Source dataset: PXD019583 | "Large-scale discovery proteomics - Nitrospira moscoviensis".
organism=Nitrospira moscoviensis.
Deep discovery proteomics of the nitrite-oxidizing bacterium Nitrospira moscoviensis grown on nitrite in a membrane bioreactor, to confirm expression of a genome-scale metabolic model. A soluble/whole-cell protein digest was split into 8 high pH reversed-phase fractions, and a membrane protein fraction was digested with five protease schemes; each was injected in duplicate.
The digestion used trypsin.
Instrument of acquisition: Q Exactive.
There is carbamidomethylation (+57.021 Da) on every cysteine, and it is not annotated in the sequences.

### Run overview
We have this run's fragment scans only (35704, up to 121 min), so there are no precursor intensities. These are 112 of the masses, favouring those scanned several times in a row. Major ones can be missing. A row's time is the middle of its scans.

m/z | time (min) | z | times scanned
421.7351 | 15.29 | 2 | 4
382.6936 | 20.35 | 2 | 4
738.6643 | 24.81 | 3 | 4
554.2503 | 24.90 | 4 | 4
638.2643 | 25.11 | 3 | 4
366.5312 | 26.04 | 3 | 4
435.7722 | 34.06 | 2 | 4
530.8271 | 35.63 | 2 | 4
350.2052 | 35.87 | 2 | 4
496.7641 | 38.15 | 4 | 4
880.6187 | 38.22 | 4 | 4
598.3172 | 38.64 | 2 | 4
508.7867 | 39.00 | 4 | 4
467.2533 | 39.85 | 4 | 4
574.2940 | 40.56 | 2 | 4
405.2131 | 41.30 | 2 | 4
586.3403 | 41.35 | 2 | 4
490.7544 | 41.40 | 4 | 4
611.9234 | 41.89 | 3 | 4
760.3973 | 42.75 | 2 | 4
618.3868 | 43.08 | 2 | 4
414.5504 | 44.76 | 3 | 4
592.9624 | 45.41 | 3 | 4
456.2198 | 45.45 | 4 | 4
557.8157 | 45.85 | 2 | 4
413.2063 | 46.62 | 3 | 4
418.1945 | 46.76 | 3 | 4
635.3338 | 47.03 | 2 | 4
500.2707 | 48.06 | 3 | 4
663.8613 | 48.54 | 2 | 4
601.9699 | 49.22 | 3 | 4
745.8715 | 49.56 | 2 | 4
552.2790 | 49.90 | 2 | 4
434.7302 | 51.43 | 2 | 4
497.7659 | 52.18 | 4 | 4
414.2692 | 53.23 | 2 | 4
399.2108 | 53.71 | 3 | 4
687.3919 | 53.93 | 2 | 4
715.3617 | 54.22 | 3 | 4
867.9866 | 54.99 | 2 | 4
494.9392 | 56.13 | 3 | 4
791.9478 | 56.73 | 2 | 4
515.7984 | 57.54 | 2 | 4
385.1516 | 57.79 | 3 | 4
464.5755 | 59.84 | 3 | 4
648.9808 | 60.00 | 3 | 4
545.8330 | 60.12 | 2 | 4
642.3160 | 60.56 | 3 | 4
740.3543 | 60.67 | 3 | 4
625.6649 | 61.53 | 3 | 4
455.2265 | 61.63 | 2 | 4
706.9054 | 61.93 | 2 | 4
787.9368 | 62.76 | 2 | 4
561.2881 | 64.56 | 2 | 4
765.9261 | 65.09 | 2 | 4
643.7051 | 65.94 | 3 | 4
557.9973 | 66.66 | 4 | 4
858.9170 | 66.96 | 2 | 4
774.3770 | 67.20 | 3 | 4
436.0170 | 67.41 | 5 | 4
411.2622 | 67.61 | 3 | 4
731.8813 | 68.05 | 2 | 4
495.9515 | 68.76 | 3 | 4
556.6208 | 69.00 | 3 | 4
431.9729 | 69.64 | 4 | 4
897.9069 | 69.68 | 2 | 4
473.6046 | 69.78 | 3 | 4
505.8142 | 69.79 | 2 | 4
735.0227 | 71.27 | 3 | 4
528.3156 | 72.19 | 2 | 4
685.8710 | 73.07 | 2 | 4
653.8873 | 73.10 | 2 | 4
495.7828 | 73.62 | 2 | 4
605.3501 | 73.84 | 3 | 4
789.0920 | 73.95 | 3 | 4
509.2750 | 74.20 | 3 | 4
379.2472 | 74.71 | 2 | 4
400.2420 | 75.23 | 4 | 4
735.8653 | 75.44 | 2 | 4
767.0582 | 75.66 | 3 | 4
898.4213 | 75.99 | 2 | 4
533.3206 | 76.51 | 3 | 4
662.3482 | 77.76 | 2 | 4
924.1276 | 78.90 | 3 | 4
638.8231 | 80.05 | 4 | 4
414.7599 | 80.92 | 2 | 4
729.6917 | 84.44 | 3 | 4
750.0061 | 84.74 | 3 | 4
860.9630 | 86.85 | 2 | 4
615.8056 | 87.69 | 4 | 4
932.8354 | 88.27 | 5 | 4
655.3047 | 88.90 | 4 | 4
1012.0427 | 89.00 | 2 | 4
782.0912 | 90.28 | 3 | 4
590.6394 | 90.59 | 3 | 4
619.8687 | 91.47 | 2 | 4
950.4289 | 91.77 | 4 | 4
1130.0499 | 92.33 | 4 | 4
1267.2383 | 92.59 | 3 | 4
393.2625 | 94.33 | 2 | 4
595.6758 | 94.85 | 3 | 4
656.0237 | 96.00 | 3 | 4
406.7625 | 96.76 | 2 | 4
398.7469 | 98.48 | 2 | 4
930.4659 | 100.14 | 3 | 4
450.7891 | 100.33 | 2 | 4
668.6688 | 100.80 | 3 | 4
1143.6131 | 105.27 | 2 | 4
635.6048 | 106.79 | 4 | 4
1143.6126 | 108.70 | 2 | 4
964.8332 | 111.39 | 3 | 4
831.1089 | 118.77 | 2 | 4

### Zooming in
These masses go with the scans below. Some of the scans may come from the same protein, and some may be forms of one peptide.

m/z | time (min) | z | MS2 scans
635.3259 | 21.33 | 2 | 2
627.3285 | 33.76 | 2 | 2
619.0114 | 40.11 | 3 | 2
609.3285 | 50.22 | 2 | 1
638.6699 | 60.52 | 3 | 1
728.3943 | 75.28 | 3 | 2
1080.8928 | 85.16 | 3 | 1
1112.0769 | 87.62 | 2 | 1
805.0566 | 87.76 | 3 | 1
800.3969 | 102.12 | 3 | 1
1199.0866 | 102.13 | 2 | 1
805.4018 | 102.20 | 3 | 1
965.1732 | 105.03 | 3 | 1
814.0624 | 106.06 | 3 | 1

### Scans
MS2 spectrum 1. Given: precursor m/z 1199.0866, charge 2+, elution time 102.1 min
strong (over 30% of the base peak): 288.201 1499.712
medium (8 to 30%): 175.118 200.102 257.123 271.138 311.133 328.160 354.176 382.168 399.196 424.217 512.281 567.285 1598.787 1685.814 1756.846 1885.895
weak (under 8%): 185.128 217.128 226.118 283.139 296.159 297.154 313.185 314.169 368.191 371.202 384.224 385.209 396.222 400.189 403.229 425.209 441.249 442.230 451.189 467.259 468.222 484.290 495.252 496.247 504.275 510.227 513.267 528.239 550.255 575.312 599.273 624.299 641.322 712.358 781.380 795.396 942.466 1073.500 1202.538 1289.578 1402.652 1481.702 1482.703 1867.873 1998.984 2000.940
Top hit: AGAQAIEASVPLSEMFGYATDLR (confidence 0.99)
Ions assigned: 175.118 -> y1, 185.128 -> int AI, 200.102 -> b3, 257.123 -> int GAQ, 271.138 -> int AQA, 288.201 -> y2, 296.159 -> int AIE-H2O, 311.133 -> b4-NH3, 313.185 -> int QAI, 314.169 -> int AIE, 328.160 -> b4, 371.202 -> a5, 382.168 -> b5-NH3, 384.224 -> int AQAI, 385.209 -> int AIEA, 399.196 -> b5, 403.229 -> y3, 442.230 -> int QAIE, 495.252 -> b6-NH3, 504.275 -> y4, 512.281 -> b6, 575.312 -> y5, 624.299 -> b7-NH3, 641.322 -> b7, 712.358 -> b8, 781.380 -> b9-H2O, 795.396 -> y7, 942.466 -> y8, 1073.500 -> y9, 1202.538 -> y10, 1289.578 -> y11, 1402.652 -> y12, 1481.702 -> y13-H2O, 1482.703 -> y13-H2O isotope, 1499.712 -> y13, 1598.787 -> y14, 1685.814 -> y15, 1756.846 -> y16, 1867.873 -> y17-H2O, 1885.895 -> y17, 1998.984 -> y18

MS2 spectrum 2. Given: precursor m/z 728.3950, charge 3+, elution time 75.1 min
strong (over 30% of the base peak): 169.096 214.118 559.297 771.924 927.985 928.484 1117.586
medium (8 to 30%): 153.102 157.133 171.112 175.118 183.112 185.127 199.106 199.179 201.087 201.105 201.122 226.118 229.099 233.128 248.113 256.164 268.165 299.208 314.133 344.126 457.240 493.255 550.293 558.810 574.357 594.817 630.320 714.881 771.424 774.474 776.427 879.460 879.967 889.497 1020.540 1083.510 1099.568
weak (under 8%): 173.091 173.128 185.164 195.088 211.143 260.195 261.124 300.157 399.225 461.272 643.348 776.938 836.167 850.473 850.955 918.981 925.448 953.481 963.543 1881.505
Top hit: AAALPTDLPGRLEFVPEQTR as its M+2 isotope (confidence 0.90)
Ions assigned: 175.118 -> y1, 214.118 -> b3, 256.164 -> int AAL, 268.165 -> int LPG, 314.133 -> int PTD, 630.320 -> y5, 714.881 -> y12++, 771.424 -> y13++, 771.924 -> y13++ isotope, 776.427 -> b15++, 879.460 -> y15++, 879.967 -> y15++ isotope, 918.981 -> y16-H2O++, 927.985 -> y16++, 928.484 -> y16++ isotope

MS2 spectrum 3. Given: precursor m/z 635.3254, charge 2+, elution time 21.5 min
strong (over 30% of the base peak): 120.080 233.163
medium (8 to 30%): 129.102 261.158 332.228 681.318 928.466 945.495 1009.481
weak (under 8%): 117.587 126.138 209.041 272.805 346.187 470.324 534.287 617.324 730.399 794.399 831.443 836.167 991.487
Top hit: FINTLM[Oxidation]SDGKK (confidence 0.99)
Ions assigned: 120.080 -> imm. F, 129.102 -> y1-H2O, 233.163 -> a2, 261.158 -> b2, 332.228 -> y3, 534.287 -> y5, 617.324 -> y6-CH4SO, 681.318 -> y6, 730.399 -> y7-CH4SO, 794.399 -> y7, 945.495 -> y9-CH4SO, 991.487 -> y9-H2O, 1009.481 -> y9

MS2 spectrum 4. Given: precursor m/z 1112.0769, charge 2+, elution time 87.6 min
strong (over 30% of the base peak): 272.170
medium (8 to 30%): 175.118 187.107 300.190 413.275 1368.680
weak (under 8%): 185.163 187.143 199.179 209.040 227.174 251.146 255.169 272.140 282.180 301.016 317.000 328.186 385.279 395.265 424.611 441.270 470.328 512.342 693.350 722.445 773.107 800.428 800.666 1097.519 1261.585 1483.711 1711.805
Top hit: SVLLVDLDPQGNATSGLGVDPR (confidence 0.90)
Ions assigned: 175.118 -> y1, 187.107 -> b2, 199.179 -> int LL-CO, 227.174 -> int LL, 272.170 -> y2, 282.180 -> b3-H2O, 300.190 -> b3, 328.186 -> int LVD, 385.279 -> a4, 395.265 -> b4-H2O, 413.275 -> b4, 441.270 -> int LLVD, 512.342 -> b5, 722.445 -> b7-H2O, 800.428 -> y8, 1368.680 -> y14, 1483.711 -> y15, 1711.805 -> y17

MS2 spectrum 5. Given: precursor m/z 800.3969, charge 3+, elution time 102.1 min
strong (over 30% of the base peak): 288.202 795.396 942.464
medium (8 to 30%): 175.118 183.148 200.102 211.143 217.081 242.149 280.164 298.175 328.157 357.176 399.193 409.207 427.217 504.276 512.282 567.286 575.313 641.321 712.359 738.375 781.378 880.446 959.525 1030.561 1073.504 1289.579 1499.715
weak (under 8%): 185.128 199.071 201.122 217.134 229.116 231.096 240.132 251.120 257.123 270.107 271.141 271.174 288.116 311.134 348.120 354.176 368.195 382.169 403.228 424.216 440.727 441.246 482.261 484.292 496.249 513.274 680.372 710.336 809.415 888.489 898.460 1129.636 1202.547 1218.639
Top hit: AGAQAIEASVPLSEMFGYATDLR as its M+2 isotope (confidence 0.99)
Ions assigned: 175.118 -> y1, 183.148 -> int PL-CO, 185.128 -> int AI, 199.071 -> int SE-H2O, 200.102 -> b3, 201.122 -> int LS, 211.143 -> int PL, 217.081 -> int SE, 229.116 -> int DL, 257.123 -> int GAQ, 270.107 -> int EAS-H2O, 271.141 -> int AQA, 271.174 -> y2-NH3, 280.164 -> int PLS-H2O, 288.116 -> int EAS, 288.202 -> y2, 298.175 -> int PLS, 311.134 -> b4-NH3, 328.157 -> b4, 348.120 -> int SEM, 382.169 -> b5-NH3, 399.193 -> b5, 403.228 -> y3, 427.217 -> int PLSE, 504.276 -> y4, 512.282 -> b6, 575.313 -> y5, 641.321 -> b7, 712.359 -> b8, 738.375 -> y6, 781.378 -> b9-H2O, 795.396 -> y7, 880.446 -> b10-H2O, 898.460 -> b10, 942.464 -> y8, 1073.504 -> y9, 1202.547 -> y10, 1289.579 -> y11, 1499.715 -> y13

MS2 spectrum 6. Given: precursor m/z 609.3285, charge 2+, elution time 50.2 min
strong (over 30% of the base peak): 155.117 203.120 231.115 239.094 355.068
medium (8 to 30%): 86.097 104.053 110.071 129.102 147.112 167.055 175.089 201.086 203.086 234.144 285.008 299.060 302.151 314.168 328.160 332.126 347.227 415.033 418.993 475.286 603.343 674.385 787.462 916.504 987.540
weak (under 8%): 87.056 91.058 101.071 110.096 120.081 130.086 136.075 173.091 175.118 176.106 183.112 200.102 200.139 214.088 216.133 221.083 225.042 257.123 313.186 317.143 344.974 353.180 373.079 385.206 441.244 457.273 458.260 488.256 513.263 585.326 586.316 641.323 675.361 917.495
Top hit: VMAELAQQLSK (confidence 0.99)
Ions assigned: 86.097 -> imm. L/I, 101.071 -> imm. Q, 104.053 -> imm. M, 129.102 -> y1-H2O, 130.086 -> y1-NH3, 147.112 -> y1, 173.091 -> int AE-CO, 175.089 -> int MA-CO, 200.102 -> int AQ, 201.086 -> int AE, 203.086 -> int MA, 203.120 -> a2, 216.133 -> y2-H2O, 231.115 -> b2, 234.144 -> y2, 257.123 -> int QQ, 302.151 -> b3, 313.186 -> int LAQ, 314.168 -> int AEL, 328.160 -> int AQQ, 332.126 -> int MAE, 347.227 -> y3, 385.206 -> int AELA, 441.244 -> int LAQQ, 457.273 -> y4-H2O, 458.260 -> y4-NH3, 475.286 -> y4, 585.326 -> y5-H2O, 586.316 -> y5-NH3, 603.343 -> y5, 674.385 -> y6, 787.462 -> y7, 916.504 -> y8, 987.540 -> y9

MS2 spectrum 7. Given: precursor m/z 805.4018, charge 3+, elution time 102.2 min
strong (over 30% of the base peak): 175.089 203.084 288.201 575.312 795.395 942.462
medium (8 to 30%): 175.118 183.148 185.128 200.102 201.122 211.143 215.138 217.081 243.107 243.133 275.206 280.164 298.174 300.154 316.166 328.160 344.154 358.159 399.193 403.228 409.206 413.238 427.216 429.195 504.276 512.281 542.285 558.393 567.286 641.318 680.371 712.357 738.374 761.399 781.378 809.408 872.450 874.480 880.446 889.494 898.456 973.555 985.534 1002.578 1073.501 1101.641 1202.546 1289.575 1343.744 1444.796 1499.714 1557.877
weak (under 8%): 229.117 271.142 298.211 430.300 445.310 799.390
Top hit: AGAQAIEASVP[Oxidation]LSEMFGYATDLR as its M+1 isotope (confidence 0.90)
Ions assigned: 175.118 -> y1, 185.128 -> int AI, 200.102 -> b3, 201.122 -> int LS, 215.138 -> int IE-CO, 217.081 -> int SE, 229.117 -> int DL, 243.133 -> int IE, 288.201 -> y2, 300.154 -> int SVP[Oxidation], 328.160 -> b4, 399.193 -> b5, 403.228 -> y3, 413.238 -> int SVP[Oxidation]L, 504.276 -> y4, 512.281 -> b6, 575.312 -> y5, 641.318 -> b7, 712.357 -> b8, 738.374 -> y6, 781.378 -> b9-H2O, 795.395 -> y7, 799.390 -> b9, 880.446 -> b10-H2O, 898.456 -> b10, 942.462 -> y8, 1073.501 -> y9, 1202.546 -> y10, 1289.575 -> y11

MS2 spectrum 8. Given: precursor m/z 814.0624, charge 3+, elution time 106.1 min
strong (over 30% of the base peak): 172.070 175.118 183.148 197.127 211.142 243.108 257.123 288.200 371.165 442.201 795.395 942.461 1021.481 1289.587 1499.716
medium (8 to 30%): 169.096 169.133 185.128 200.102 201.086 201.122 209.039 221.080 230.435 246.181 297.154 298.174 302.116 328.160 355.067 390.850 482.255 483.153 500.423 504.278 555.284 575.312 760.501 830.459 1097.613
Relative to scan 1, this peptide measures about 43.01 Da heavier. The peaks in common include scan 1's y1, y2, y4, y5, y7, y8, y11 and y13. Shifted by that mass: that scan's b3 to 243.108, b4 to 371.165, b5 to 442.201, b6 to 555.284.
Top hit: [Carbamyl]-AGAQAIEASVPLSEMFGYATDLR (confidence 0.90)
Ions assigned: 169.133 -> int VP-CO, 172.070 -> b2, 175.118 -> y1, 183.148 -> int PL-CO, 185.128 -> int AI, 197.127 -> int VP, 200.102 -> int AQ, 201.086 -> int EA, 201.122 -> int LS, 211.142 -> int PL, 243.108 -> b3, 257.123 -> int GAQ, 288.200 -> y2, 298.174 -> int PLS, 328.160 -> int GAQA, 371.165 -> b4, 442.201 -> b5, 504.278 -> y4, 555.284 -> b6, 575.312 -> y5, 795.395 -> y7, 942.461 -> y8, 1021.481 -> b11-NH3, 1289.587 -> y11, 1499.716 -> y13

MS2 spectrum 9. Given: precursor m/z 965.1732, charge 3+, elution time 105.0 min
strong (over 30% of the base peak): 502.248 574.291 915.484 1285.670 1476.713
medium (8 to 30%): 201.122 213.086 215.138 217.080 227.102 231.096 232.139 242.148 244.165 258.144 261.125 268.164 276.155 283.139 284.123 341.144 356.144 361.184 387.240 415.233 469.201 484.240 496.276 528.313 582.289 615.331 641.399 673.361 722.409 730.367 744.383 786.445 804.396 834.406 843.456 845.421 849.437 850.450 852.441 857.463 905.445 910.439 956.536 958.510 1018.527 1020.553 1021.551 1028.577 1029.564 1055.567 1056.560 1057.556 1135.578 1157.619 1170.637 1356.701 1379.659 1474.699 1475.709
Top hit: TDVPGLFLLPANADLAGAEIELVNVEGR (confidence 0.99)
Ions assigned: 217.080 -> b2, 232.139 -> y2, 242.148 -> int LAG, 268.164 -> int PGL, 283.139 -> int PAN, 361.184 -> y3, 415.233 -> int PGLF, 469.201 -> int PANAD, 528.313 -> int PGLFL, 574.291 -> y5, 582.289 -> int PANADL, 641.399 -> int PGLFLL, 673.361 -> y6, 730.367 -> b7, 786.445 -> y7, 843.456 -> b8, 915.484 -> y8, 956.536 -> b9, 1028.577 -> y9, 1157.619 -> y10, 1285.670 -> y12, 1356.701 -> y13

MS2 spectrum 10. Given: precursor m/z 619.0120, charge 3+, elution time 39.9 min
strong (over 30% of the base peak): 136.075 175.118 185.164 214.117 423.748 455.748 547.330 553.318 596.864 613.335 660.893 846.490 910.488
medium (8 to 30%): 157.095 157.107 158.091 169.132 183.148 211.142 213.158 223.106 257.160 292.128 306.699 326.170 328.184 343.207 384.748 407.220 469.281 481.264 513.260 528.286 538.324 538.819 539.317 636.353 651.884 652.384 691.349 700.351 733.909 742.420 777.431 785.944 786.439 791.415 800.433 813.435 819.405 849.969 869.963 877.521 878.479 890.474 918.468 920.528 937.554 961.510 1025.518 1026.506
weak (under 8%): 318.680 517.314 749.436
Top hit: unknown
A peptide near this m/z would explain some peaks: VLDPLM[Oxidation]HQLR, 2+, precursor 619.34. Ions: 175.118 -> y1, 213.158 -> b2, 538.324 -> b5, 553.318 -> y4, 813.435 -> y6, 910.488 -> y7, 1025.518 -> y8

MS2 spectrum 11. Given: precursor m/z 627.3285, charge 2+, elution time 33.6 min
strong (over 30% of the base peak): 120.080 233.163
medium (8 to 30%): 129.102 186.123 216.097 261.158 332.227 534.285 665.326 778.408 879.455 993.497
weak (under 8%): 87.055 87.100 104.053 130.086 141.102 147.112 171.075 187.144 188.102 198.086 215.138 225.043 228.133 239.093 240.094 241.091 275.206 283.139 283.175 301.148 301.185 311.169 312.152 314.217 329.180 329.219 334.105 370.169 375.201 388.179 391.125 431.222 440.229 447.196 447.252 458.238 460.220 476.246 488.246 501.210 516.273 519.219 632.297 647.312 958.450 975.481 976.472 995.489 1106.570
Relative to scan 3, this peptide measures about 15.99 Da lighter. Recurring here: scan 3's b2, y3 and y5. Moved by the same mass: scan 3's y6 to 665.326, y7 to 778.408, y9 to 993.497.
Top hit: FINTLMSDGKK (confidence 0.99)
Ions assigned: 87.055 -> imm. N, 104.053 -> imm. M, 120.080 -> imm. F, 129.102 -> y1-H2O, 130.086 -> y1-NH3, 147.112 -> y1, 186.123 -> int GK, 187.144 -> int TL-CO, 188.102 -> int NT-CO, 198.086 -> int NT-H2O, 215.138 -> int TL, 216.097 -> int NT, 228.133 -> int IN, 233.163 -> a2, 261.158 -> b2, 275.206 -> y2, 301.148 -> int DGK, 311.169 -> int INT-H2O, 314.217 -> y3-H2O, 329.180 -> int INT, 332.227 -> y3, 334.105 -> int MSD, 375.201 -> b3, 388.179 -> int SDGK, 391.125 -> int MSDG, 431.222 -> y8-H2O++, 440.229 -> y8++, 447.252 -> y4, 458.238 -> b4-H2O, 460.220 -> int NTLM, 476.246 -> b4, 488.246 -> y9-H2O++, 516.273 -> y5-H2O, 534.285 -> y5, 647.312 -> y6-H2O, 665.326 -> y6, 778.408 -> y7, 879.455 -> y8, 975.481 -> y9-H2O, 976.472 -> y9-NH3, 993.497 -> y9, 1106.570 -> y10

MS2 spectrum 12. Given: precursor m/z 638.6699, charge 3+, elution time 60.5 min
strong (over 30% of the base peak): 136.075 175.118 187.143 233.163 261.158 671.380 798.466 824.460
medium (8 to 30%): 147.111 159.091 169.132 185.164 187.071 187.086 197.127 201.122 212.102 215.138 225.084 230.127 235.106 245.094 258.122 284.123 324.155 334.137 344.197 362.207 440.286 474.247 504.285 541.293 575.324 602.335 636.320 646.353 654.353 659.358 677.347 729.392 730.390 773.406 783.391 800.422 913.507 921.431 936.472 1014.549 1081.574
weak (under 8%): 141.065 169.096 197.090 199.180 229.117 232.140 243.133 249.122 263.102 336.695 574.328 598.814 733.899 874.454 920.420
Top hit: ADFLLSANPGEPVKPMAR as its M+1 isotope (confidence 0.99)
Ions assigned: 175.118 -> y1, 187.071 -> b2, 229.117 -> y4-NH3++, 334.137 -> b3, 474.247 -> y4, 541.293 -> y10++, 602.335 -> y5, 677.347 -> y13++, 733.899 -> y14++, 798.466 -> y7, 1081.574 -> y10

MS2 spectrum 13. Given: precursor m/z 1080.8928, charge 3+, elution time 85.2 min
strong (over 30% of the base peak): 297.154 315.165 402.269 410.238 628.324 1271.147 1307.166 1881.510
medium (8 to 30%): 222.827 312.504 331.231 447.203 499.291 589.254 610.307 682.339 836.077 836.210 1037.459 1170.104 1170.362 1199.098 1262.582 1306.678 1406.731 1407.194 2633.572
Top hit: NVTLAEAPSYGRPGILYNAASSGSQAYVALAK as its M+1 isotope (confidence 0.60) or anything else (confidence 0.40)
Ions assigned: 297.154 -> b3-H2O, 315.165 -> b3, 331.231 -> y3, 402.269 -> y4, 410.238 -> b4-H2O, 499.291 -> b5, 610.307 -> b6-H2O, 628.324 -> b6, 682.339 -> b7-NH3, 1170.104 -> y23-H2O++, 1271.147 -> y25++, 1306.678 -> y26++, 1406.731 -> y28++

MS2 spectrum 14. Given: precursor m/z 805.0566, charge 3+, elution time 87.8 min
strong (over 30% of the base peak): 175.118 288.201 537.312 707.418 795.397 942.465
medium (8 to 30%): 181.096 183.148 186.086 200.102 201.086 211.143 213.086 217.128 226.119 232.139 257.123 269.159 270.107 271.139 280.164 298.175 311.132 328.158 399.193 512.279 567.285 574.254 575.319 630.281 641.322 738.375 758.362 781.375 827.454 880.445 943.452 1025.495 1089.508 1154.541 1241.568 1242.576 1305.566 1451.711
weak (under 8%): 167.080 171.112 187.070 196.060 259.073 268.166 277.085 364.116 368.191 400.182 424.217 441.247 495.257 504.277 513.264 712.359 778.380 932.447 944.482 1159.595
Relative to scan 1, this peptide measures about 15.99 Da heavier. The peaks in common include that scan's b7, b8, y1, y2, y4, y5, y7 and y8. Shifted by that mass: that scan's y9 to 1089.508, y11 to 1305.566.
Top hit: AGAQAIEASVPLSEM[Oxidation]FGYATDLR (confidence 0.99)
Ions assigned: 175.118 -> y1, 183.148 -> int PL-CO, 200.102 -> b3, 201.086 -> int EA, 211.143 -> int PL, 257.123 -> int GAQ, 259.073 -> int EM[Oxidation]-H2O, 271.139 -> int AQA, 277.085 -> int EM[Oxidation], 280.164 -> int PLS-H2O, 288.201 -> y2, 298.175 -> int PLS, 311.132 -> b4-NH3, 328.158 -> b4, 364.116 -> int SEM[Oxidation], 399.193 -> b5, 495.257 -> b6-NH3, 504.277 -> y4, 512.279 -> b6, 574.254 -> int PLSEM[Oxidation], 575.319 -> y5, 641.322 -> b7, 712.359 -> b8, 738.375 -> y6, 758.362 -> y13++, 778.380 -> y7-NH3, 781.375 -> b9-H2O, 795.397 -> y7, 880.445 -> b10-H2O, 942.465 -> y8, 1025.495 -> y9-CH4SO, 1089.508 -> y9, 1154.541 -> y10-CH4SO, 1241.568 -> y11-CH4SO, 1242.576 -> y11-CH4SO isotope, 1305.566 -> y11, 1451.711 -> y13-CH4SO

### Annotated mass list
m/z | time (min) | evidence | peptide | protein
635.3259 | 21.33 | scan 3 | FINTLM[Oxidation]SDGKK | rpsG
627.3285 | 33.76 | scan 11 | FINTLMSDGKK | rpsG
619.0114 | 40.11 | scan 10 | unknown | -
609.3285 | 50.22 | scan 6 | VMAELAQQLSK | recN
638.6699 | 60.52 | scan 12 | ADFLLSANPGEPVKPMAR as its M+1 isotope | recN
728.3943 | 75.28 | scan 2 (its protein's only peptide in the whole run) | AAALPTDLPGRLEFVPEQTR as its M+2 isotope | pabB (rests on one peptide)
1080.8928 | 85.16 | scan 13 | NVTLAEAPSYGRPGILYNAASSGSQAYVALAK as its M+1 isotope (uncertain) | soj, if the peptide is right
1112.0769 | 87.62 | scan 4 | SVLLVDLDPQGNATSGLGVDPR | soj
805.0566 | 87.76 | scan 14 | AGAQAIEASVPLSEM[Oxidation]FGYATDLR | fusA
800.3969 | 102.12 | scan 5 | AGAQAIEASVPLSEMFGYATDLR as its M+2 isotope | fusA
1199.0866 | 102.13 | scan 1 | AGAQAIEASVPLSEMFGYATDLR | fusA
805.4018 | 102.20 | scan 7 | AGAQAIEASVP[Oxidation]LSEMFGYATDLR as its M+1 isotope | fusA
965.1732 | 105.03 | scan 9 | TDVPGLFLLPANADLAGAEIELVNVEGR | soj
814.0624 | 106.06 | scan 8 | [Carbamyl]-AGAQAIEASVPLSEMFGYATDLR | fusA

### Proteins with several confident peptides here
- Scans 4 and 9: 2 peptides of Sporulation initiation inhibitor protein soj (soj, A0A0K2G784). These scans cover residues 33-54 and 77-104 of its 258 residues. Scan 13 may belong here too.
- Scans 6 and 12: 2 peptides of DNA repair protein RecN (recN, A0A0K2GA97). These scans cover residues 357-367 and 415-432 of its 559 residues.